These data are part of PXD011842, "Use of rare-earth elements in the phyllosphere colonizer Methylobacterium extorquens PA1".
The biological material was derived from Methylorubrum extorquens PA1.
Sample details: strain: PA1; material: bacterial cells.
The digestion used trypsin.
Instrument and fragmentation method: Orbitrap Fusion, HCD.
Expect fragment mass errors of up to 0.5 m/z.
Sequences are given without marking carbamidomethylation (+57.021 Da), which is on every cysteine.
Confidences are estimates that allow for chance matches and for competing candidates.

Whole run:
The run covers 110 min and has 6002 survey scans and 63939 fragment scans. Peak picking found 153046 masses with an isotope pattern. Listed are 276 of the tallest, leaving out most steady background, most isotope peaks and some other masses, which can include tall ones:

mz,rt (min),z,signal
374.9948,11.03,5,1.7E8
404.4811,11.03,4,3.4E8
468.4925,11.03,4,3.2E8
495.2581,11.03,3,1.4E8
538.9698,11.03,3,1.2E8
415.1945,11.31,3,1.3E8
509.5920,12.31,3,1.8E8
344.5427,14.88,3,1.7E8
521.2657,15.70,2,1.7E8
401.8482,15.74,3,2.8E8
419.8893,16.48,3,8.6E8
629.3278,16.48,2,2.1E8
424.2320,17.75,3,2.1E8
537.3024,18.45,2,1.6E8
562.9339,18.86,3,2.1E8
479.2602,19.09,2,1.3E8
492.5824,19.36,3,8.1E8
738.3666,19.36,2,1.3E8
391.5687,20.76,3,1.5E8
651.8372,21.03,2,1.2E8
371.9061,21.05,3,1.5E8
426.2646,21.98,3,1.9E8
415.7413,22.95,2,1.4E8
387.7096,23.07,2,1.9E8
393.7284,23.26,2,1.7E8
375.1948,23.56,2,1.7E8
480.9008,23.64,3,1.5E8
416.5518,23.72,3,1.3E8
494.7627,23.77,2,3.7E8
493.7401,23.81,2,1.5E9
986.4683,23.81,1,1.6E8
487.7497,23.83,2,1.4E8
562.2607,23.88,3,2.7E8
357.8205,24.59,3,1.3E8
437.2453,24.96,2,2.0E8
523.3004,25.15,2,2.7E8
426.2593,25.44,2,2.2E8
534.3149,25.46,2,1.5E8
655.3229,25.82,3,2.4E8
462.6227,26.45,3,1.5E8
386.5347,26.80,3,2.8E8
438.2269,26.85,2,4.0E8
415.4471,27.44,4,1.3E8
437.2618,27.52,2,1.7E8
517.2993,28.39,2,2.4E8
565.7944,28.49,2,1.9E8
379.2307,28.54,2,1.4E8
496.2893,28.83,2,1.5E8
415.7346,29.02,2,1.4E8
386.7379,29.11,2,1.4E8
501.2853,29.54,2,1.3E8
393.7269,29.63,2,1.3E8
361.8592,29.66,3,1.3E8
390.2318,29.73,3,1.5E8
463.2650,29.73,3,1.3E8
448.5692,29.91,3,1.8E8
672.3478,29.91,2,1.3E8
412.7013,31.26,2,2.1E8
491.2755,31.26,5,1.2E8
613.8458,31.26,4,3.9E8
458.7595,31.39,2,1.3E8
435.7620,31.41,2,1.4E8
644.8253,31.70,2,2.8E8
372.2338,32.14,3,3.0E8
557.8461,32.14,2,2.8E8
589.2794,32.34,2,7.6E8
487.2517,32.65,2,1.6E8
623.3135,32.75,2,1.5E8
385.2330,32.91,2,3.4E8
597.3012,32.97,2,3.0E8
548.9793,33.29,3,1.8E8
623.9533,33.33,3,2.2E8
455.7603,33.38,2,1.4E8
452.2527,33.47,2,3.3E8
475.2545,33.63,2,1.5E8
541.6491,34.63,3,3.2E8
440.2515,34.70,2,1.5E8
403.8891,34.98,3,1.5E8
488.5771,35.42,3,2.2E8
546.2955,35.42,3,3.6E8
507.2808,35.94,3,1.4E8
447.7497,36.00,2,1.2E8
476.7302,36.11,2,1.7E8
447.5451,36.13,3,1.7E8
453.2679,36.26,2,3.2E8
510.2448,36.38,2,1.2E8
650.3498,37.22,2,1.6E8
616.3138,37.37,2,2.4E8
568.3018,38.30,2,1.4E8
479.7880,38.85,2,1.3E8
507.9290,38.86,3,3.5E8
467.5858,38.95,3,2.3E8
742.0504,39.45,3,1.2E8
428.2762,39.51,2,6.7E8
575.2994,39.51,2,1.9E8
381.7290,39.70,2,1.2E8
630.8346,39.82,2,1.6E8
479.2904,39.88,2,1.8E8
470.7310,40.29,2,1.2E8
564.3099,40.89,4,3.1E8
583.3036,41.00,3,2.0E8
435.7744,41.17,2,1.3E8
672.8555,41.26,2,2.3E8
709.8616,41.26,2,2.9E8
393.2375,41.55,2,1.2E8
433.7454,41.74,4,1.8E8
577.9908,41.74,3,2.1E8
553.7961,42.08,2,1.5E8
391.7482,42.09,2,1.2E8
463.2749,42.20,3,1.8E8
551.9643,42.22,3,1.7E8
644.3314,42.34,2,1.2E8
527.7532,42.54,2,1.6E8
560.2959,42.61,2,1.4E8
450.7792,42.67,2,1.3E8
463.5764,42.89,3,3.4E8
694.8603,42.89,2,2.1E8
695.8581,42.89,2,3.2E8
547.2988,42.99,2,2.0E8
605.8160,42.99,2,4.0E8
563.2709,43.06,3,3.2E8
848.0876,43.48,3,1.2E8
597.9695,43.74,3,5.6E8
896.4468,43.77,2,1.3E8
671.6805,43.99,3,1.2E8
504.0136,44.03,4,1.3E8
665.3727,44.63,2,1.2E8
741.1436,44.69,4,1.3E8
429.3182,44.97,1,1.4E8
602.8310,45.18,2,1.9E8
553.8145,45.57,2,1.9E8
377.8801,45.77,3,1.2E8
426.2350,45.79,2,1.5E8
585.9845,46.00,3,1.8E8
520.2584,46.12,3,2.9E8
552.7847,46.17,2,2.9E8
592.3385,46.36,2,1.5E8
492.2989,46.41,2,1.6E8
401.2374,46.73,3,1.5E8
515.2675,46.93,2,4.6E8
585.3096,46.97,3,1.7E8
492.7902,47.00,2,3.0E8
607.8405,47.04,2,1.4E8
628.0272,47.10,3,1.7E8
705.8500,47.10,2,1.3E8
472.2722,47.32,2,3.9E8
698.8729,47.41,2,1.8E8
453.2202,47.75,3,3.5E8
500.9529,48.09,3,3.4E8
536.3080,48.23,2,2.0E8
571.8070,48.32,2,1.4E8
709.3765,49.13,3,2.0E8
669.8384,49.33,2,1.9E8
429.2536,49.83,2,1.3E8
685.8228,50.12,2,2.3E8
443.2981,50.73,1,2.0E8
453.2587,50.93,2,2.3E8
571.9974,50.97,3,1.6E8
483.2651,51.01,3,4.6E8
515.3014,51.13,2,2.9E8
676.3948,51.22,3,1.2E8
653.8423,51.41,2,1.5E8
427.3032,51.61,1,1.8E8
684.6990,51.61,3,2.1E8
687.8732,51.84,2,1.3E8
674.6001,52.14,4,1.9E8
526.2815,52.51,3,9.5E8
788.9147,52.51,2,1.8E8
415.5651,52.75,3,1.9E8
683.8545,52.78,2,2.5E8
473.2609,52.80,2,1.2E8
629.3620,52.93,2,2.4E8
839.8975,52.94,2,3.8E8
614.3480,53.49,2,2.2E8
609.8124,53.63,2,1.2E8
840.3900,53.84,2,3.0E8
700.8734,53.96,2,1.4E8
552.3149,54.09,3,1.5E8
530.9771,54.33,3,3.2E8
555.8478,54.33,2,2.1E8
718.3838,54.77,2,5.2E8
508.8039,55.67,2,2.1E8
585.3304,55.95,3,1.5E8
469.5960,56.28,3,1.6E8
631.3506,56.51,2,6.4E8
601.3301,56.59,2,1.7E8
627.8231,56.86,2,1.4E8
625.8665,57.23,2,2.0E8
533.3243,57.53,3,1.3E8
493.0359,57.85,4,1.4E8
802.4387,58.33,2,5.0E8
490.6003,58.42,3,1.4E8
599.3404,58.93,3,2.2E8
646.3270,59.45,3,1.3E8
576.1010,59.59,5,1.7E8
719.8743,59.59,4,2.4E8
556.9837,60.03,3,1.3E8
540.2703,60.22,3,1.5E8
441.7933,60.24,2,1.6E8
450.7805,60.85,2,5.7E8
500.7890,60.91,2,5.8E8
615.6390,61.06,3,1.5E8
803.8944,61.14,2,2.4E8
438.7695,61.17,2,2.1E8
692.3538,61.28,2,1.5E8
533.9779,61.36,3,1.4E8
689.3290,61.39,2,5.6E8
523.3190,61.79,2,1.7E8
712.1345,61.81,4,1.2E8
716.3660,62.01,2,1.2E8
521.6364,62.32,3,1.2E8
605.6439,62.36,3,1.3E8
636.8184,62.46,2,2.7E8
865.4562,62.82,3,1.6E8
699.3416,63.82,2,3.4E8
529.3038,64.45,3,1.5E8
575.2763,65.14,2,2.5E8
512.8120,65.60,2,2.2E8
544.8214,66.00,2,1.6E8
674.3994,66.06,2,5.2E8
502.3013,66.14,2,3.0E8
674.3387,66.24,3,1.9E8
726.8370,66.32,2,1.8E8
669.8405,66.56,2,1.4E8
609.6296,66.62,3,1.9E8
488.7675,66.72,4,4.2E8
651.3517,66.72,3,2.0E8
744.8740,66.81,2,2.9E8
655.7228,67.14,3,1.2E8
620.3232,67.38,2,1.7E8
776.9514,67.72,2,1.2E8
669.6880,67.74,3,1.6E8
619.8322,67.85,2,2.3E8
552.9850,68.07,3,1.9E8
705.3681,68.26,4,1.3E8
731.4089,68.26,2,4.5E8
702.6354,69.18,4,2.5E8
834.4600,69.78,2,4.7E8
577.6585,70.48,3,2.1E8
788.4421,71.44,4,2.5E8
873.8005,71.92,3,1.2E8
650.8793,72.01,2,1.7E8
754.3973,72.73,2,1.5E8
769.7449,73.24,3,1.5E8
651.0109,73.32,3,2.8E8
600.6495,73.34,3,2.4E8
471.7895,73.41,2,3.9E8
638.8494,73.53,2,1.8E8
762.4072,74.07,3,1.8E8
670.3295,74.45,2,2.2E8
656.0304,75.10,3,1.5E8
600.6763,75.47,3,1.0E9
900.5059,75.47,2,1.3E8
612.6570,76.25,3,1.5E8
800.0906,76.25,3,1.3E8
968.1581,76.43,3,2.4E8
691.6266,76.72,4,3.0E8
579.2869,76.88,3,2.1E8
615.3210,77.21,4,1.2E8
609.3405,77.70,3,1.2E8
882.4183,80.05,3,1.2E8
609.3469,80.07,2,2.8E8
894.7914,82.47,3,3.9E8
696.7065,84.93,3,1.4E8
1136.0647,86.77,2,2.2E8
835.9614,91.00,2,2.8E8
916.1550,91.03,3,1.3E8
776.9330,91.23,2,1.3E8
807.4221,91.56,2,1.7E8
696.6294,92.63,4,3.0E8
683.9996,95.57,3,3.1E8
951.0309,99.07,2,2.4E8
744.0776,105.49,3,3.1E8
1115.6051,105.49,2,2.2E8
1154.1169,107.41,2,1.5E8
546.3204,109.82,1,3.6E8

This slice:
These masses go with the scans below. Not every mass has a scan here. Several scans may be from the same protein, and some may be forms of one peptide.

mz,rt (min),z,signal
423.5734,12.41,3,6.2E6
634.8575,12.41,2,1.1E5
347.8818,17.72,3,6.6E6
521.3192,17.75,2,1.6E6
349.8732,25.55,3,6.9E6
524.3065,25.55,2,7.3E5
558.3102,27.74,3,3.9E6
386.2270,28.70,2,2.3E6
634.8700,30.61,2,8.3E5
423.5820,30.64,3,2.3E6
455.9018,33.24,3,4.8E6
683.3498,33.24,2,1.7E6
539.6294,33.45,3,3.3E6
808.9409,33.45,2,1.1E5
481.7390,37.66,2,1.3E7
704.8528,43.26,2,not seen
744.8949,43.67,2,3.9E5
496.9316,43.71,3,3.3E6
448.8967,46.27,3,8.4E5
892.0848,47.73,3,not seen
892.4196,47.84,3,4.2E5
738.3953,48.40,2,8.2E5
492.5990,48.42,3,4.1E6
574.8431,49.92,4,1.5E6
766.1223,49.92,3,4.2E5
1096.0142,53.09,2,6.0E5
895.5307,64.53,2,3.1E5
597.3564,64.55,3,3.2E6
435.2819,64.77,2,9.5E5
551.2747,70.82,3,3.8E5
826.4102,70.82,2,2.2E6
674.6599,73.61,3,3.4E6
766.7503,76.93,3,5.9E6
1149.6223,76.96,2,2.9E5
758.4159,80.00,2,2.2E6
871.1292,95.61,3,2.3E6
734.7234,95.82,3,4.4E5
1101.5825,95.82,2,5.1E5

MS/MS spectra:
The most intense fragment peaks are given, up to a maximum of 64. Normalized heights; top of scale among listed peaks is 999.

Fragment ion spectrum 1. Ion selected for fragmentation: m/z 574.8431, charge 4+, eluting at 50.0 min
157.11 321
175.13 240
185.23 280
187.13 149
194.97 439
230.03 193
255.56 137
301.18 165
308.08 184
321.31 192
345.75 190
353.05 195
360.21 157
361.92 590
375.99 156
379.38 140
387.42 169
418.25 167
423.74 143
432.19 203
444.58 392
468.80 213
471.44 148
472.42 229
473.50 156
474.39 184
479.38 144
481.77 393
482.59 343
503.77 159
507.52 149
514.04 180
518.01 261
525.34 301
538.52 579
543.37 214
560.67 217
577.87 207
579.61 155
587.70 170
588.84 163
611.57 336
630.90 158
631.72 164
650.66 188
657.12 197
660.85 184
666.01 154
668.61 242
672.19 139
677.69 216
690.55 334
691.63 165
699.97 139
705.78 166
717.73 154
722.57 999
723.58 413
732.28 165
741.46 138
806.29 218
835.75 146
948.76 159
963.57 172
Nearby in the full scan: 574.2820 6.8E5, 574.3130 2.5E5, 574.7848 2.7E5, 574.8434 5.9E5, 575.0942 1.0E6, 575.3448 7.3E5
Likeliest peptide: GHIAKQDIVITTALIPGRPAPK
Confidence: 0.99
Fragment assignments: y7 722.57, y7++ 361.92, y9 948.76, y12++ 611.57, b2 194.97, b3 308.08, b4 379.38, b7++ 375.99, b9++ 481.77, b10++ 538.52, y14++ or b21+++ 717.73, y7 isotope 723.58

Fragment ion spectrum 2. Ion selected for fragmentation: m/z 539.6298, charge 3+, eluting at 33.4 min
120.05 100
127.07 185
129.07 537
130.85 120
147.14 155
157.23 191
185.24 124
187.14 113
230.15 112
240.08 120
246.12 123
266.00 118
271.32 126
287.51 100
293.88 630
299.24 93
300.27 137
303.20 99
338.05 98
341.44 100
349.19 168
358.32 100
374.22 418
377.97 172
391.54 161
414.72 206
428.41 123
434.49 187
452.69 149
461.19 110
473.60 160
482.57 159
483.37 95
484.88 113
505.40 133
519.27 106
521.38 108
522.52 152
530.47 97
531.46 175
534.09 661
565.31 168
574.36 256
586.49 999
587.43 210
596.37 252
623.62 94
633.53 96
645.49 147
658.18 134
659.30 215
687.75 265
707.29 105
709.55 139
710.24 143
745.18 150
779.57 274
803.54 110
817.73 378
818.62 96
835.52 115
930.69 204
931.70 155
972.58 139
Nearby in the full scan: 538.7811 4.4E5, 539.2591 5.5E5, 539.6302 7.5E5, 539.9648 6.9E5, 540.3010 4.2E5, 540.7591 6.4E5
Likeliest peptide: KAGAVFAGDLTPDKAR
Confidence: 0.99
Fragment assignments: y2 246.12, y3 374.22, y5 586.49, y5++ 293.88, y9 972.58, y10++ 522.52, y14++ 709.55, y15++ 745.18, b3++ 129.07, b6 574.36, b9 817.73, b10 930.69, y1-H2O 157.23, b7 or y12++ 645.49, prec-H2O+++ 534.09, Imm-F 120.05, y5 isotope 587.43, b9 isotope 818.62, b10 isotope 931.70

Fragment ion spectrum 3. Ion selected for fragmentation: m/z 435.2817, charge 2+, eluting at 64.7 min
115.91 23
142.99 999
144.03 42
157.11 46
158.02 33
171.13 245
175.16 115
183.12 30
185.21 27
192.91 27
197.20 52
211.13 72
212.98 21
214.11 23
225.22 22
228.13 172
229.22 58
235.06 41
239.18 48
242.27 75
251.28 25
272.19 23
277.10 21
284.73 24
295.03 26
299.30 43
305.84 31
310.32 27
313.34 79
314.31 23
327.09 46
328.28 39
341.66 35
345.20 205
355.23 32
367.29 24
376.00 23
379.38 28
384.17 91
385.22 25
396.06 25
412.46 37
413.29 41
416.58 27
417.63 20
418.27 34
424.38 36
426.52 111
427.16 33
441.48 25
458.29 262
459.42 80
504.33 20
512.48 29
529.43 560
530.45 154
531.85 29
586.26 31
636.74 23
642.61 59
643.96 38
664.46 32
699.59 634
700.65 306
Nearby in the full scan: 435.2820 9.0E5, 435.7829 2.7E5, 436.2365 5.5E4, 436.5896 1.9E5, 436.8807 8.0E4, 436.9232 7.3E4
Likeliest peptide: GIGLAIGLR
Confidence: 0.99
Fragment assignments: y1 175.16, y3 345.20, y4 458.29, y5 529.43, y7 699.59, b2 171.13, b3 228.13, y1-H2O 157.11, a2 142.99, prec-H2O++ 426.52, y4 isotope 459.42, y5 isotope 530.45, y7 isotope 700.65

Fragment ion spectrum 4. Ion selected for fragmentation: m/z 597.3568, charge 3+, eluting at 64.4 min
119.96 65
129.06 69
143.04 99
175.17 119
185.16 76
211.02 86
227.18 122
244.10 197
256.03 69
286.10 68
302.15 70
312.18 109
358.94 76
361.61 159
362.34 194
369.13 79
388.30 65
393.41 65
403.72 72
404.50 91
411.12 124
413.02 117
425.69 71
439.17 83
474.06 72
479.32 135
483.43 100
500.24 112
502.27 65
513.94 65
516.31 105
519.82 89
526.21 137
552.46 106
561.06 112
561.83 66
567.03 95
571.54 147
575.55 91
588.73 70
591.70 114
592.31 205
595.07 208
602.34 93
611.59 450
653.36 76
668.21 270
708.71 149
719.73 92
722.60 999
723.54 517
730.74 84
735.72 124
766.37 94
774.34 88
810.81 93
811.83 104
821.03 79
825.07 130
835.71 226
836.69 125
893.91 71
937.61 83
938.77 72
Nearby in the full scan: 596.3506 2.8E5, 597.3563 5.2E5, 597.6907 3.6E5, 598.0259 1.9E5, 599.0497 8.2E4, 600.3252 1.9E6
Likeliest peptide: QDIVITTALIPGRPAPK
Confidence: 0.90
Fragment assignments: y7 722.60, y8 835.71, y11++ 561.06, y12++ 611.59, y13++ 668.21, b6-NH3 653.36, b8-H2O++ 413.02, b9-H2O 937.61, b2-NH3 or y2-NH3 227.18, b2 or y2 244.10, y15++ or b15++ 774.34, prec-H2O+++ 591.70, y7 isotope 723.54, y8 isotope 836.69

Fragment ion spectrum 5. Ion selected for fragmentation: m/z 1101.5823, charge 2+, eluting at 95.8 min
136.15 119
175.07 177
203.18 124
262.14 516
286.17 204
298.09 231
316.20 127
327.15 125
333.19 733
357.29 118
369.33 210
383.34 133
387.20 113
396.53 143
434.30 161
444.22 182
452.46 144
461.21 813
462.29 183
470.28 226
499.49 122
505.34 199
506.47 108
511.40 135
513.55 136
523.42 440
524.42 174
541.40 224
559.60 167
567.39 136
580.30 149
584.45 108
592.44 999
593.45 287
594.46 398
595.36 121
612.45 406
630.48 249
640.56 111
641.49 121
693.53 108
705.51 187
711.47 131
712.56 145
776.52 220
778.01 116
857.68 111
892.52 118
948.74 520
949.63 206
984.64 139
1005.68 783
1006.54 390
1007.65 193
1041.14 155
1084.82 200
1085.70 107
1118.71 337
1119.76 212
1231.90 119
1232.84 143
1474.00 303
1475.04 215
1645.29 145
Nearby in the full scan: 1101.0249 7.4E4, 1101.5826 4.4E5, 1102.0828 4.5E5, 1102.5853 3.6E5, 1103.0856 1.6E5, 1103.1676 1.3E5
Likeliest peptide: TTIATAAVQNLLGGDALMQASR
Confidence: 0.99
Fragment assignments: y2 262.14, y3 333.19, y4 461.21, y5 592.44, y6 705.51, y7 776.52, y9 948.74, y10 1005.68, y11 1118.71, y12 1231.90, y14 1474.00, b2 203.18, b4 387.20, b6 559.60, b7 630.48, b9 857.68, b11 1084.82, b4-H2O 369.33, b5-H2O 470.28, b6-H2O 541.40, b7-H2O 612.45, b8-H2O 711.47, y1 or a2 175.07, b3 or y3-NH3 316.20, y4 isotope 462.29, y5 isotope 593.45, y9 isotope 949.63, y10 isotope 1006.54, b11 isotope 1085.70, y11 isotope 1119.76, y14 isotope 1475.04

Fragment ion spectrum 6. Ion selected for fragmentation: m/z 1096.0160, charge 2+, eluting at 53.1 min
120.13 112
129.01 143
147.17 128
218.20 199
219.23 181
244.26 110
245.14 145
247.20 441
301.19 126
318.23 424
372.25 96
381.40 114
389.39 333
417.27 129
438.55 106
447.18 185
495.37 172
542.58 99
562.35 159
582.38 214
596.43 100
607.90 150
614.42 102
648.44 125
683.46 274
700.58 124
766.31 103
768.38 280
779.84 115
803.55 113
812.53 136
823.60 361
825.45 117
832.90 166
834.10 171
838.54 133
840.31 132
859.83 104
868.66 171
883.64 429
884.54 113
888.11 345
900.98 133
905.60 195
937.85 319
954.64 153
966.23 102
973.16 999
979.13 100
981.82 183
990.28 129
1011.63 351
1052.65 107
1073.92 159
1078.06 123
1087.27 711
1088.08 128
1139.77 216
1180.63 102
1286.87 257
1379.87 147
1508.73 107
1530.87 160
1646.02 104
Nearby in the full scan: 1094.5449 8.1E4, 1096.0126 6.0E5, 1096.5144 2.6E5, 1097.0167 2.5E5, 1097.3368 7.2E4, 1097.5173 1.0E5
Likeliest peptide: FVAVEDDEFKQAETSGGYAK
Confidence: 0.99
Fragment assignments: y1 147.17, y2 218.20, y3 381.40, y4 438.55, y5 495.37, y6 582.38, y7 683.46, y8 812.53, y9 883.64, y10 1011.63, y11 1139.77, y12 1286.87, y14 1530.87, y14++ 766.31, y15 1646.02, y15++ 823.60, y16++ 888.11, y17++ 937.85, y18++ 973.16, b2 247.20, b3 318.23, b4 417.27, b8 905.60, b9 1052.65, b10 1180.63, b12 1379.87, b13 1508.73, a4 389.39, prec-H2O++ 1087.27, y9 isotope 884.54

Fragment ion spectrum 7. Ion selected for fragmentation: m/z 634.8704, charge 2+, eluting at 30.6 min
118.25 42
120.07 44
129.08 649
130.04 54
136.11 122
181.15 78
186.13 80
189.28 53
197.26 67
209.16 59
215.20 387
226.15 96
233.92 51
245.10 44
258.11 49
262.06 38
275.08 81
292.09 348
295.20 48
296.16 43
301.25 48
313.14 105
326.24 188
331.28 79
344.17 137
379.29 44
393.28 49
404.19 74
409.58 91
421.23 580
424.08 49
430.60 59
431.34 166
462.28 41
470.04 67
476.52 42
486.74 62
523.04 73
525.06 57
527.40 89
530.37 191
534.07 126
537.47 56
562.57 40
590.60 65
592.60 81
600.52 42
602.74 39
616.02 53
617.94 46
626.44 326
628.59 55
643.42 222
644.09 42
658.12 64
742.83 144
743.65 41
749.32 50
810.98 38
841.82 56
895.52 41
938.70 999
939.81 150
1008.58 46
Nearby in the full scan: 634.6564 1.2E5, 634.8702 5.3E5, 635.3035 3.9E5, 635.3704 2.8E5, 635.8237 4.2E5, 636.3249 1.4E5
Likeliest peptide: SDKPVVLVGAQR
Confidence: 0.99
Fragment assignments: y4 431.34, y5 530.37, y6 643.42, y8++ 421.23, y9 938.70, y10++ 534.07, b3 331.28, b5 527.40, b9 895.52, b3-H2O 313.14, y9 isotope 939.81

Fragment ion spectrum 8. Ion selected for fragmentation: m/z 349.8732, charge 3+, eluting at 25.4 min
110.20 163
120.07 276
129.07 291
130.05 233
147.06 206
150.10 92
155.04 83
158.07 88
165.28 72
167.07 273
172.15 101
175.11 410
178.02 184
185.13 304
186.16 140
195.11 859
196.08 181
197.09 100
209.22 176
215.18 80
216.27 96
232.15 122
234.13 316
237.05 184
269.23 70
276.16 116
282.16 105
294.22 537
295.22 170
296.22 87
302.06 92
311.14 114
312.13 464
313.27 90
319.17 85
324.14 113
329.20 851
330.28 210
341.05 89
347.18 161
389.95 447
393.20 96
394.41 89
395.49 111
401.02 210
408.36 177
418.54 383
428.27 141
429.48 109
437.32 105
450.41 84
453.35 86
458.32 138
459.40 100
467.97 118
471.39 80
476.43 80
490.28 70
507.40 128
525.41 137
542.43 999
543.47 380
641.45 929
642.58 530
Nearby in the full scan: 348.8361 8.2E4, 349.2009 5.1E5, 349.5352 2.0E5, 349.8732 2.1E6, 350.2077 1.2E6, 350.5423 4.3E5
Likeliest peptide: IVGHVNVPGR
Confidence: 0.99
Fragment assignments: y1 175.11, y2 232.15, y3 329.20, y3++ 165.28, y4 428.27, y5 542.43, y6 641.45, y7++ 389.95, y8++ 418.54, y9++ 467.97, b9++ 437.32, a2 185.13, Imm-H 110.20, y5 isotope 543.47

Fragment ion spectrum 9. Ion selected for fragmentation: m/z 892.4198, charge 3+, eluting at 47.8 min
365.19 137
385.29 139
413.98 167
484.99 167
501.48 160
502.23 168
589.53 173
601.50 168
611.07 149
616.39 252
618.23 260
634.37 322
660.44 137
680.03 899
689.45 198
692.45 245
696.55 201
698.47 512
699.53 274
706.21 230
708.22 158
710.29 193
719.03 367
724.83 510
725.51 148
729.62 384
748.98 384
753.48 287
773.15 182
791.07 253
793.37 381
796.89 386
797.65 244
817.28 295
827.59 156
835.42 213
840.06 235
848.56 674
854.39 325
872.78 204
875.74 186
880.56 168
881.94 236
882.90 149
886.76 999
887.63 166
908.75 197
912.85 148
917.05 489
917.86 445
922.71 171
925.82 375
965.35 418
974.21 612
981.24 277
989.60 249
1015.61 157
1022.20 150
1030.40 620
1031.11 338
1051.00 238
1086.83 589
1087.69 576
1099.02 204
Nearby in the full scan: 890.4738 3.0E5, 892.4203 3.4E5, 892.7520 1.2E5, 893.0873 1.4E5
Likeliest peptide: DGDGSALIIHANEDDHTSQ[Deamidated]PIGGAGAR
Confidence: 0.50
Close rivals: DGDGSALIIHAN[Deamidated]EDDHTSQPIGGAGAR [0.15]; DGDGSALIIHANEDDHTSQPIGGAGAR isolated at M+1 [0.05]
Fragment assignments, taking the likeliest candidate: y7 601.50, y8 698.47, y9 827.59, y11 1015.61, y13++ 634.37, y19++ 974.21, y20++ 1030.40, y21++ 1086.83, y24+++ 796.89, y26+++ 854.39, b7 616.39, b19++ 989.60, b15-H2O++ 753.48, y22+++ or b22+++ 748.98, prec-H2O+++ 886.76, y8 isotope 699.53

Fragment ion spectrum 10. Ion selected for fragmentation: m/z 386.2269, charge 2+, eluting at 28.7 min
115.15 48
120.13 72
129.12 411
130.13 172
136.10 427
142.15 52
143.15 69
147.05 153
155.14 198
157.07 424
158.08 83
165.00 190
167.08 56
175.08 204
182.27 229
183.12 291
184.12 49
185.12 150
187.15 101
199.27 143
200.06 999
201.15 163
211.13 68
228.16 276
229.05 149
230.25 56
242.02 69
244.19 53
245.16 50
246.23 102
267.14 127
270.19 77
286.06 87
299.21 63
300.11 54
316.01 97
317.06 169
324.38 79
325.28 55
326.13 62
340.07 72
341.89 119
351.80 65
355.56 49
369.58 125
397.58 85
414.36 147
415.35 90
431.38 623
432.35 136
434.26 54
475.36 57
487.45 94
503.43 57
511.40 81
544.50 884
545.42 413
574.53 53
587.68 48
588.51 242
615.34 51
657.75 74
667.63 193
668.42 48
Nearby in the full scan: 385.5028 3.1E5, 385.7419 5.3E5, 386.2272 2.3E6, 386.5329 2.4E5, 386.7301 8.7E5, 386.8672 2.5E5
Likeliest peptide: NLLNAAR
Confidence: 0.99
Fragment assignments: y1 175.08, y2 246.23, y3 317.06, y4 431.38, y5 544.50, b2 228.16, y1-H2O 157.07, y3-H2O 299.21, b2-NH3 211.13, a2 200.06, y4 isotope 432.35, y5 isotope 545.42

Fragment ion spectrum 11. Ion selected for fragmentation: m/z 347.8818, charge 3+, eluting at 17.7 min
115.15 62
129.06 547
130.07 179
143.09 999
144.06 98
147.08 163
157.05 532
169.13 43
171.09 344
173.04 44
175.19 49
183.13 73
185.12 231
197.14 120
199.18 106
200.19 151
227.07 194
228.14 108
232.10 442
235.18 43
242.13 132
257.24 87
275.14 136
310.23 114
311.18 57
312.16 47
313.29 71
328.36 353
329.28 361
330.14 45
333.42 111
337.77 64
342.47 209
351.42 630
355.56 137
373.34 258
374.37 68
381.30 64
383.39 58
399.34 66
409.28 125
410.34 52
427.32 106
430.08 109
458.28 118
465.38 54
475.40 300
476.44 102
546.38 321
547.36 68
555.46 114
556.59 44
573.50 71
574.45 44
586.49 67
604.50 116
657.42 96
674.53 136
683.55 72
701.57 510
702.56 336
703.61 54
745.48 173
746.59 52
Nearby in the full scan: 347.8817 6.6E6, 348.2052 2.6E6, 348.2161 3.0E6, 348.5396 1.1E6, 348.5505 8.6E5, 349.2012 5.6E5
Likeliest peptide: VAAVPETVKK
Confidence: 0.99
Fragment assignments: y1 147.08, y2 275.14, y4 475.40, y5 604.50, y6++ 351.42, b2 171.09, b3 242.13, y1-H2O 129.06, y2-H2O 257.24, y4-NH3 458.28, y8-H2O++ 427.32, a2 143.09, y4 isotope 476.44

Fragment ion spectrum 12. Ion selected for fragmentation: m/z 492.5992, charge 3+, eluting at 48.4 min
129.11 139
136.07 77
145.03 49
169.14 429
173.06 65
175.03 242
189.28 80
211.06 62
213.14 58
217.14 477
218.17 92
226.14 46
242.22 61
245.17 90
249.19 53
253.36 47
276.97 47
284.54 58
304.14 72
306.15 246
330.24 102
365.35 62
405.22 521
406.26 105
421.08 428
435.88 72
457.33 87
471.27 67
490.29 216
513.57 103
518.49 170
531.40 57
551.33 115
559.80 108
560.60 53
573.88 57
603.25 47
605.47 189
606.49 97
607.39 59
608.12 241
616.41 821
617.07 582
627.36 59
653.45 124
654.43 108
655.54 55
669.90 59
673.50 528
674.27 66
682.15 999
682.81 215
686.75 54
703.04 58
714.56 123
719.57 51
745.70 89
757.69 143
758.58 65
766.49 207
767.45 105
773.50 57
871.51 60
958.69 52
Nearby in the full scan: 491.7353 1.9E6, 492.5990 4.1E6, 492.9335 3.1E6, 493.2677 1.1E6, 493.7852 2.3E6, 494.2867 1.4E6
Likeliest peptide: IMIRDGANSLVMR
Confidence: 0.99
Fragment assignments: y1 175.03, y2 306.15, y3 405.22, y4 518.49, y5 605.47, y6 719.57, y10++ 559.80, y11++ 616.41, y12++ 682.15, b2 245.17, b7 757.69, b8 871.51, b9 958.69, y7-NH3 773.50, a2 217.14, a3 330.24, y3 isotope 406.26, y5 isotope 606.49, b7 isotope 758.58

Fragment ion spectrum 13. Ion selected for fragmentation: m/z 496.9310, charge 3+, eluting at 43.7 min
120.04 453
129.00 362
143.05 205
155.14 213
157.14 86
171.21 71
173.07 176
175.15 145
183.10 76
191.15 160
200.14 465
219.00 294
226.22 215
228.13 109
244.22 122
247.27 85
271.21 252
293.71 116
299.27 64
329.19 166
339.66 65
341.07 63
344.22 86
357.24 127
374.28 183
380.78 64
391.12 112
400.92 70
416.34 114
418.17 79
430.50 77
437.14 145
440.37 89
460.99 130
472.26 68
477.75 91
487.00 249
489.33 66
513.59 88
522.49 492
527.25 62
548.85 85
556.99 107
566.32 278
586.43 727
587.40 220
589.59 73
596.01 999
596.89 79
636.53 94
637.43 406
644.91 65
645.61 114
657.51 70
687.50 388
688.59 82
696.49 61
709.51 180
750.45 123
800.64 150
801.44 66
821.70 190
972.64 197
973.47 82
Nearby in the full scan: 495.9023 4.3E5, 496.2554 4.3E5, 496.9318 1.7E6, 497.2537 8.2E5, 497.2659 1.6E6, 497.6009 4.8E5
Relative to scan 2, this peptide measures about 128.10 Da lighter. The peaks in common include scan 2's y3, y5, y5++, y9, y10++ and y14++.
Likeliest peptide: AGAVFAGDLTPDKAR
Confidence: 0.99
Fragment assignments: y1 175.15, y3 374.28, y4 489.33, y5 586.43, y5++ 293.71, y6 687.50, y7 800.64, y7++ 400.92, y9 972.64, y9++ 487.00, y10++ 522.49, y11++ 596.01, y12++ 645.61, y14++ 709.51, b3 200.14, b4 299.27, y4-NH3 472.26, Imm-F 120.04, y5 isotope 587.40, y6 isotope 688.59, y7 isotope 801.44, y9 isotope 973.47

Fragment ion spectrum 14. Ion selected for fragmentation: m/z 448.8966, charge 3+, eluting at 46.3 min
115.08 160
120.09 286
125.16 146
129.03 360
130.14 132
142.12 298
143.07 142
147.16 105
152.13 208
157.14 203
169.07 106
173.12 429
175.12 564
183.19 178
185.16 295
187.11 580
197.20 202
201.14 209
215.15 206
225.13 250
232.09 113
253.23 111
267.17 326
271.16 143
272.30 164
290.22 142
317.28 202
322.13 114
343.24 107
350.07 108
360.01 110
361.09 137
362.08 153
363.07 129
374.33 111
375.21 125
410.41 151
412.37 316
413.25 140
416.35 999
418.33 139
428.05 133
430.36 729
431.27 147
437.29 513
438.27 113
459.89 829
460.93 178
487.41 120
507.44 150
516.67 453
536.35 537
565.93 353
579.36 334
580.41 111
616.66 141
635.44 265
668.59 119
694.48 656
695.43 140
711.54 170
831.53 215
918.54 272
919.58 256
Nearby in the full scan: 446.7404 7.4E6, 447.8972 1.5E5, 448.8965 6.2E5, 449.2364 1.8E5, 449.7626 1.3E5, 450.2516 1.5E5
Likeliest peptide: LTVLSHDMMAAR
Confidence: 0.99
Fragment assignments: y1 175.12, y3 317.28, y5 579.36, y5++ 290.22, y6 694.48, y7 831.53, y7++ 416.35, y8 918.54, y8++ 459.89, y9++ 516.67, y10++ 565.93, y11++ 616.66, y4-H2O 430.36, y4-H2O isotope 431.27, y5 isotope 580.41, y6 isotope 695.43

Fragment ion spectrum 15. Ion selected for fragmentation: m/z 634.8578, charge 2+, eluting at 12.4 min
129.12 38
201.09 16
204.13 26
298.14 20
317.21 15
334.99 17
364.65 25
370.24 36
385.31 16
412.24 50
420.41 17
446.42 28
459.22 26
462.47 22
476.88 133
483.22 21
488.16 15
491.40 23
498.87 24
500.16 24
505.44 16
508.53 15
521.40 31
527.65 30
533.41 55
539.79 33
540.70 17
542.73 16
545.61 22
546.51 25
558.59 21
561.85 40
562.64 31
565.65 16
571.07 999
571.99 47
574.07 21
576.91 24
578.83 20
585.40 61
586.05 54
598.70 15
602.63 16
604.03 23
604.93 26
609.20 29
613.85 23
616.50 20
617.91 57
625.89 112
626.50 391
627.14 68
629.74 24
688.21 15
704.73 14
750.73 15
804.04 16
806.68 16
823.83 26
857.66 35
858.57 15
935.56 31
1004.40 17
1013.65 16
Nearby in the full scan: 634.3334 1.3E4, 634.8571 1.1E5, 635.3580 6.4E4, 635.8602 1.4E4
Likeliest peptide: VRRPNAEELGK
Confidence: 0.99
Fragment assignments: y2 204.13, y4 446.42, y8 857.66, b8++ 476.88, b4-H2O 491.40, b8-NH3 935.56, prec-H2O++ 625.89, y8 isotope 858.57

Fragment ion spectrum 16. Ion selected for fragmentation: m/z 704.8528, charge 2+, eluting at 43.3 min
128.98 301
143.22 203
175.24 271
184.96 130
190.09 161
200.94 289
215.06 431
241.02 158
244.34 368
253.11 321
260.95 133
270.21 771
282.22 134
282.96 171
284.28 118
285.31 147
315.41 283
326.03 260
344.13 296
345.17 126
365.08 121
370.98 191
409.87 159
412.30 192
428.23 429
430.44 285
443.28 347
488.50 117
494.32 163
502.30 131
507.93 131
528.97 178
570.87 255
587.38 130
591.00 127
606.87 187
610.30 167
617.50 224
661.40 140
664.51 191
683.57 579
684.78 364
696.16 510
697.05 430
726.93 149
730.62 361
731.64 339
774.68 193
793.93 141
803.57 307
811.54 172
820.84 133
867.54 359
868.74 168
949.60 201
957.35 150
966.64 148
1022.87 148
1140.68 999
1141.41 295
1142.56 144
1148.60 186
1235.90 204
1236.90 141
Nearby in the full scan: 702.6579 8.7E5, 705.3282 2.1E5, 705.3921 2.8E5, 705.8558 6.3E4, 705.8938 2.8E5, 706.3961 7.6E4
Likeliest peptide: no peptide assigned

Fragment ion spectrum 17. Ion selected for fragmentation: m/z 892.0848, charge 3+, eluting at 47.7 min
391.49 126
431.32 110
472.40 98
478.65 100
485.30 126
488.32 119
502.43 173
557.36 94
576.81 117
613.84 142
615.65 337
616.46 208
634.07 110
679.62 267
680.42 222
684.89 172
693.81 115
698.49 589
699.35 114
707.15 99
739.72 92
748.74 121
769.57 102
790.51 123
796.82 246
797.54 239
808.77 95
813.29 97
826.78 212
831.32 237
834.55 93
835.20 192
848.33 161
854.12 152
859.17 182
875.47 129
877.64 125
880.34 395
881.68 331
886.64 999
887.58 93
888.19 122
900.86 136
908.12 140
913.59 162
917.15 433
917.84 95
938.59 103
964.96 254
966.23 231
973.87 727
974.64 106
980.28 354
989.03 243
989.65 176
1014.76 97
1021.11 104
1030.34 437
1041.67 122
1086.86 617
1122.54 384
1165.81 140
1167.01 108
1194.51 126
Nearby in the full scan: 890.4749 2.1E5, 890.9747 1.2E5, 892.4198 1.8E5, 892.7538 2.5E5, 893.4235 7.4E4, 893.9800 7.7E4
Likeliest peptide: DGDGSALIIHANEDDHTSQPIGGAGAR
Confidence: 0.99
Fragment assignments: y5 431.32, y6 488.32, y8 698.49, y9 826.78, y10 913.59, y11 1014.76, y13++ 634.07, y16++ 813.29, y18++ 917.15, y19++ 973.87, y20++ 1030.34, y21++ 1086.86, y23++ 1165.81, y24++ 1194.51, b16++ 831.32, b17++ 881.68, b19++ 989.03, b6-H2O 485.30, b19-H2O++ 980.28, y22++ or b22++ 1122.54, y8 isotope 699.35

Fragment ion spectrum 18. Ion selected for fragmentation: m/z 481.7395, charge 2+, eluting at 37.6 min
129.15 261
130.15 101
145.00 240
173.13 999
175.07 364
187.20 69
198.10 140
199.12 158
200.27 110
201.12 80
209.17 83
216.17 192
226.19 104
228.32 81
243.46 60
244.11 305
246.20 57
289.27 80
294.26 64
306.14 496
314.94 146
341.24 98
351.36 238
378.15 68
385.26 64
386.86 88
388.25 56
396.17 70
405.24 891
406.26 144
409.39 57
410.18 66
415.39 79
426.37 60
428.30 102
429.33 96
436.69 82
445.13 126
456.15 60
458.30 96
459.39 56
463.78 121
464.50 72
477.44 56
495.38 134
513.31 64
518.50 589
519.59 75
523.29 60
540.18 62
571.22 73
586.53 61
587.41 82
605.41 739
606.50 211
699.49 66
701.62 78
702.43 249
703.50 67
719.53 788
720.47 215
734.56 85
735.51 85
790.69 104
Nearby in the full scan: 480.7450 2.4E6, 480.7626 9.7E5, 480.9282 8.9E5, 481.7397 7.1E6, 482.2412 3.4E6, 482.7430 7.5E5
Compared with scan 12, the neutral mass is about 513.31 Da lighter. Recurring here: scan 12's y1, y2, y3, y4, y5 and y6. Shifted by that mass: scan 12's b7 to 244.11 (b3 here), b9 to 445.13 (b5 here).
Likeliest peptide: DGANSLVMR
Confidence: 0.99
Fragment assignments: y1 175.07, y2 306.14, y3 405.24, y4 518.50, y5 605.41, y6 719.53, y7 790.69, b2 173.13, b3 244.11, b5 445.13, y2-NH3 289.27, y3-NH3 388.25, y5-H2O 587.41, y6-NH3 702.43, b3-H2O 226.19, b4-NH3 341.24, b6-H2O 540.18, a2 145.00, a3 216.17, y3 isotope 406.26, y4 isotope 519.59, y5 isotope 606.50, y6-NH3 isotope 703.50, y6 isotope 720.47

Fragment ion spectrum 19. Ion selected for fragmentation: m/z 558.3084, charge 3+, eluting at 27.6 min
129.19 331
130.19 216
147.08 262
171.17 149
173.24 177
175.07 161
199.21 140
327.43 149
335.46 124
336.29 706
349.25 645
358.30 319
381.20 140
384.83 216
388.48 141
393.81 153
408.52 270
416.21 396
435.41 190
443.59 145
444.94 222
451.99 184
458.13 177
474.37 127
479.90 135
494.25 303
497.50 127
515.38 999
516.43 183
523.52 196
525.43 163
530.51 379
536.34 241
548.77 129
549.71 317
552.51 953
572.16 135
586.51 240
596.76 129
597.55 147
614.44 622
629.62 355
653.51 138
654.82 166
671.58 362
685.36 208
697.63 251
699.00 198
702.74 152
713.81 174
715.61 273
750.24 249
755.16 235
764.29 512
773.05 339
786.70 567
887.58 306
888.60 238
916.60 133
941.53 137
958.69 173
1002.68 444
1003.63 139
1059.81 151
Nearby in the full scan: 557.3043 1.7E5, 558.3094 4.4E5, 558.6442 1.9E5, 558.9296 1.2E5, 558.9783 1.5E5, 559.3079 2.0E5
Likeliest peptide: RMGAVVTATDVRPATK
Confidence: 0.99
Fragment assignments: y1 147.08, y6 671.58, y6++ 336.29, y9 958.69, y9++ 479.90, y10 1059.81, y10++ 530.51, b3++ 173.24, b5 515.38, b6 614.44, b7 715.61, b7++ 358.30, b10 1002.68, b14++ 713.81, b15++ 764.29, y6-H2O 653.51, b15-H2O++ 755.16, a1 or y1-H2O 129.19, b8++ or y7++ 393.81, y4 or b4 416.21, b9-H2O++ or y8-H2O++ 435.41, y12++ or b12++ 629.62, y7 or b8 786.70, y8 or b9 887.58, prec-H2O+++ 552.51, b5 isotope 516.43, b10 isotope 1003.63

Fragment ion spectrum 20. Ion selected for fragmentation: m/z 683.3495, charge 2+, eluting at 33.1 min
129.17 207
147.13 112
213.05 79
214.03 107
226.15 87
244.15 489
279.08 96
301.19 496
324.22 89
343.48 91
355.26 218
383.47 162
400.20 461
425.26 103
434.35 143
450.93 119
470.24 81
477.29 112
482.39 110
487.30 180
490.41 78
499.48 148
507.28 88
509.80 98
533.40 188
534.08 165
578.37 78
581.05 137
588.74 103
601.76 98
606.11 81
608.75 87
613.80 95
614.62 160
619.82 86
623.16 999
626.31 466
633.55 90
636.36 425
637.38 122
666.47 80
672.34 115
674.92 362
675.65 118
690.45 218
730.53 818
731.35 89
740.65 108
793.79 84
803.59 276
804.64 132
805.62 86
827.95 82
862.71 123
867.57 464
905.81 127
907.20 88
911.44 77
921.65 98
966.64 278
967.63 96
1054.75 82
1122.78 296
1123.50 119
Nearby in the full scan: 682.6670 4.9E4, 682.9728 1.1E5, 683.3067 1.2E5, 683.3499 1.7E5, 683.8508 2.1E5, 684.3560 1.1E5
Likeliest peptide: DGQVVHPNFQPK
Confidence: 0.99
Fragment assignments: y1 147.13, y2 244.15, y5 633.55, y6 730.53, y7 867.57, y7++ 434.35, y8 966.64, y9++ 533.40, y11++ 626.31, b3 301.19, b4 400.20, b5 499.48, b6 636.36, b10 1122.78, y1-H2O 129.17, y3-NH3 355.26, b5-NH3 482.39, b6 isotope 637.38, y6 isotope 731.35, y8 isotope 967.63

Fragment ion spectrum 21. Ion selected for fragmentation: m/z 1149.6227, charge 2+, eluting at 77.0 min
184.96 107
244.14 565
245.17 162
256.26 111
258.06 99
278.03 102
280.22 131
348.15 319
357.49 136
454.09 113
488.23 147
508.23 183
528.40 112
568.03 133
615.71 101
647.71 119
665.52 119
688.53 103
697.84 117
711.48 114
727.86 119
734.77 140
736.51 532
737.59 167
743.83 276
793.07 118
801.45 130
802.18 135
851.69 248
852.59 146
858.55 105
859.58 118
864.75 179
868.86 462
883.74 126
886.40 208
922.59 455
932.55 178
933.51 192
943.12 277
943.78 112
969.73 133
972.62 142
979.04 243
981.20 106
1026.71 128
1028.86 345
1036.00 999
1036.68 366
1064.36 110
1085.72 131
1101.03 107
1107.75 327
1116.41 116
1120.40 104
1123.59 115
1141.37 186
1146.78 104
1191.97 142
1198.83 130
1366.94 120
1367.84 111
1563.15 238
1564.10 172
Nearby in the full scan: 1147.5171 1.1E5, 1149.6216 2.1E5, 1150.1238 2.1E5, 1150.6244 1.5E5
Likeliest peptide: LDPTTHAPVPALSGEDLVAAVPK
Confidence: 0.99
Fragment assignments: y2 244.14, y11 1085.72, y12 1198.83, y14 1366.94, y16 1563.15, y18++ 886.40, y21++ 1036.00, b5 528.40, b6 665.52, b7 736.51, b9 932.55, b7 isotope 737.59, y14 isotope 1367.84, y16 isotope 1564.10

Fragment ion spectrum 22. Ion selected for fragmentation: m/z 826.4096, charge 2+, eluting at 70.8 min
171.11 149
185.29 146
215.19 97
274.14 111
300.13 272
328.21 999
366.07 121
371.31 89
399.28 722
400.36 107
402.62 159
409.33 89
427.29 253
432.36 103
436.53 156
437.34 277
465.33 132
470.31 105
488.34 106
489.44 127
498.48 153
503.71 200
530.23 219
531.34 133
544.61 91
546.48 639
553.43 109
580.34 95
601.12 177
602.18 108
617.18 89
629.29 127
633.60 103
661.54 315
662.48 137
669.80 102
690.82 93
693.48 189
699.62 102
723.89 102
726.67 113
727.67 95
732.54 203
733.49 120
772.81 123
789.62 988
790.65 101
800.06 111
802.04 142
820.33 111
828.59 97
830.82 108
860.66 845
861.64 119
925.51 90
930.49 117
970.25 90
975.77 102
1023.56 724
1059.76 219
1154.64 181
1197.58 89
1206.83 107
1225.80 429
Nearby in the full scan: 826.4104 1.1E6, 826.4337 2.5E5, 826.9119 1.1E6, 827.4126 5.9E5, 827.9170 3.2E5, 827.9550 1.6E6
Likeliest peptide: VDLVAMYAGADGSQVR
Confidence: 0.99
Fragment assignments: y3 402.62, y4 489.44, y5 546.48, y6 661.54, y7 732.54, y8 789.62, y9 860.66, y10 1023.56, y11 1154.64, y12 1225.80, b2 215.19, b3 328.21, b4 427.29, b5 498.48, b4-H2O 409.33, a4 399.28, y6 isotope 662.48, y7 isotope 733.49, y8 isotope 790.65, y9 isotope 861.64

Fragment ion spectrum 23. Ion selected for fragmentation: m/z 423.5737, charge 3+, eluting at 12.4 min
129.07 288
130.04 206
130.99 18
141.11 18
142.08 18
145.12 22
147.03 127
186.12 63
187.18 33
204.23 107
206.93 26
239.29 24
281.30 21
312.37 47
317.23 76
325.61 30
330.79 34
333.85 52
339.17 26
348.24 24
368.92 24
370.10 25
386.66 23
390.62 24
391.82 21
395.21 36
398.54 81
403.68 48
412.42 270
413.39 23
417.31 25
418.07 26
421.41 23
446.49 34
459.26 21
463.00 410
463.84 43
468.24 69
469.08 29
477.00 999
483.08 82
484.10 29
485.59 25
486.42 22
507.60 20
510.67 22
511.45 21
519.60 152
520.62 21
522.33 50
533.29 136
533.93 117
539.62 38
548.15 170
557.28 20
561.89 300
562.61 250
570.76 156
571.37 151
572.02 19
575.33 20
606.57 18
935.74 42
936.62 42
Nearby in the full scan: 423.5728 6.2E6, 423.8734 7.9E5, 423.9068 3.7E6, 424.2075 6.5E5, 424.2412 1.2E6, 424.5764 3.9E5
The same neutral mass as scan 15, at another charge and at about the same time. Shared peaks include that scan's b8++, y2 and y4.
Likeliest peptide: VRRPNAEELGK
Confidence: 0.99
Fragment assignments: y1 147.03, y2 204.23, y3 317.23, y4 446.49, y5 575.33, b8++ 477.00, b9++ 533.29, b10++ 561.89, y2-H2O 186.12, b2-NH3 239.29, y1-H2O or b2++ 129.07, b3 or b7++ 412.42

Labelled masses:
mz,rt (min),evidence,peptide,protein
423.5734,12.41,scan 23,VRRPNAEELGK,NAD(P) transhydrogenase subunit alpha part 1 (A0AAX3WBF7)
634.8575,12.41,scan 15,VRRPNAEELGK,NAD(P) transhydrogenase subunit alpha part 1 (A0AAX3WBF7)
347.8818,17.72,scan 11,VAAVPETVKK,NAD(P) transhydrogenase subunit alpha part 1 (A0AAX3WBF7)
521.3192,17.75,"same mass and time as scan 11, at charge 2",VAAVPETVKK,NAD(P) transhydrogenase subunit alpha part 1 (A0AAX3WBF7)
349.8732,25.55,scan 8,IVGHVNVPGR,NAD(P) transhydrogenase subunit alpha part 1 (A0AAX3WBF7)
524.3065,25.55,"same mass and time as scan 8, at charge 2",IVGHVNVPGR,NAD(P) transhydrogenase subunit alpha part 1 (A0AAX3WBF7)
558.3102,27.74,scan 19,RMGAVVTATDVRPATK,NAD(P) transhydrogenase subunit alpha part 1 (A0AAX3WBF7)
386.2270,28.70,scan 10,NLLNAAR,Asparaginase (A0AAX3WD34)
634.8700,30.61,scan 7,SDKPVVLVGAQR,Asparaginase (A0AAX3WD34)
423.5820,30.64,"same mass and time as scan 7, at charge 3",SDKPVVLVGAQR,Asparaginase (A0AAX3WD34)
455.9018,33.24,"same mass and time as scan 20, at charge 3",DGQVVHPNFQPK,NAD(P) transhydrogenase subunit alpha part 1 (A0AAX3WBF7)
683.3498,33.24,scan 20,DGQVVHPNFQPK,NAD(P) transhydrogenase subunit alpha part 1 (A0AAX3WBF7)
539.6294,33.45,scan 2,KAGAVFAGDLTPDKAR,Asparaginase (A0AAX3WD34)
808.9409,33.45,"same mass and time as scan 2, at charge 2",KAGAVFAGDLTPDKAR,Asparaginase (A0AAX3WD34)
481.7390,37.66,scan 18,DGANSLVMR,Superoxide dismutase [Cu-Zn] (A0AAX3WN25)
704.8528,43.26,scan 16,no label,-
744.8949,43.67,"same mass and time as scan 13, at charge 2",AGAVFAGDLTPDKAR,Asparaginase (A0AAX3WD34)
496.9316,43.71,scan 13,AGAVFAGDLTPDKAR,Asparaginase (A0AAX3WD34)
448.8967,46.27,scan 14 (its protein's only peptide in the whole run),LTVLSHDMMAAR,Uncharacterized protein (A0A1S1P486) (rests on one peptide)
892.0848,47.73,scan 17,DGDGSALIIHANEDDHTSQPIGGAGAR,Superoxide dismutase [Cu-Zn] (A0AAX3WN25)
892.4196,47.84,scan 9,DGDGSALIIHANEDDHTSQ[Deamidated]PIGGAGAR (only a guess),"Superoxide dismutase [Cu-Zn] (A0AAX3WN25), if the peptide is right"
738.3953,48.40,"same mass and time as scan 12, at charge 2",IMIRDGANSLVMR,Superoxide dismutase [Cu-Zn] (A0AAX3WN25)
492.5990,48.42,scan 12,IMIRDGANSLVMR,Superoxide dismutase [Cu-Zn] (A0AAX3WN25)
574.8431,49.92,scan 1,GHIAKQDIVITTALIPGRPAPK,NAD(P) transhydrogenase subunit alpha part 1 (A0AAX3WBF7)
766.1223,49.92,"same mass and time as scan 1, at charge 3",GHIAKQDIVITTALIPGRPAPK,NAD(P) transhydrogenase subunit alpha part 1 (A0AAX3WBF7)
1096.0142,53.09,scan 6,FVAVEDDEFKQAETSGGYAK,NAD(P) transhydrogenase subunit alpha part 1 (A0AAX3WBF7)
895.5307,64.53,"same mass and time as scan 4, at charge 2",QDIVITTALIPGRPAPK,NAD(P) transhydrogenase subunit alpha part 1 (A0AAX3WBF7)
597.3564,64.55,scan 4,QDIVITTALIPGRPAPK,NAD(P) transhydrogenase subunit alpha part 1 (A0AAX3WBF7)
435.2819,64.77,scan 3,GIGLAIGLR,Short-chain dehydrogenase/reductase SDR (A0A2N9AN17)
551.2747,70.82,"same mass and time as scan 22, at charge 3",VDLVAMYAGADGSQVR,Asparaginase (A0AAX3WD34)
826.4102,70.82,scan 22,VDLVAMYAGADGSQVR,Asparaginase (A0AAX3WD34)
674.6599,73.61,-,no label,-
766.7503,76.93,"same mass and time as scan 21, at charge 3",LDPTTHAPVPALSGEDLVAAVPK,Asparaginase (A0AAX3WD34)
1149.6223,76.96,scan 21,LDPTTHAPVPALSGEDLVAAVPK,Asparaginase (A0AAX3WD34)
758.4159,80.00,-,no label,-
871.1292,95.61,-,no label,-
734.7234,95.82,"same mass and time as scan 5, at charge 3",TTIATAAVQNLLGGDALMQASR,Short-chain dehydrogenase/reductase SDR (A0A2N9AN17)
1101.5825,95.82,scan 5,TTIATAAVQNLLGGDALMQASR,Short-chain dehydrogenase/reductase SDR (A0A2N9AN17)

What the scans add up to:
- Scans 1, 4, 6, 8, 11, 15, 19, 20 and 23: 8 peptides of NAD(P) transhydrogenase subunit alpha part 1 (KEC54_15500, A0AAX3WBF7, Methylorubrum extorquens). These scans cover residues 16-25, 74-84, 188-203, 213-232, 248-269, 313-322 and 367-378 of its 379 residues.
- Scans 2, 7, 10, 13, 21 and 22: 6 peptides of Asparaginase (KEC54_24210, A0AAX3WD34, Methylorubrum extorquens). These scans cover residues 44-66, 132-143, 155-161, 235-250 and 314-329 of its 355 residues.
- Scans 3 and 5: 2 peptides of Short-chain dehydrogenase/reductase SDR (TK0001_1938, A0A2N9AN17, Methylorubrum extorquens). These scans cover residues 16-24 and 195-216 of its 284 residues.
- Scans 12, 17 and 18: 3 peptides of Superoxide dismutase [Cu-Zn] (KEC54_24115, A0AAX3WN25, Methylorubrum extorquens). These scans cover residues 71-83 and 168-194 of its 201 residues. Scan 9 may belong here too.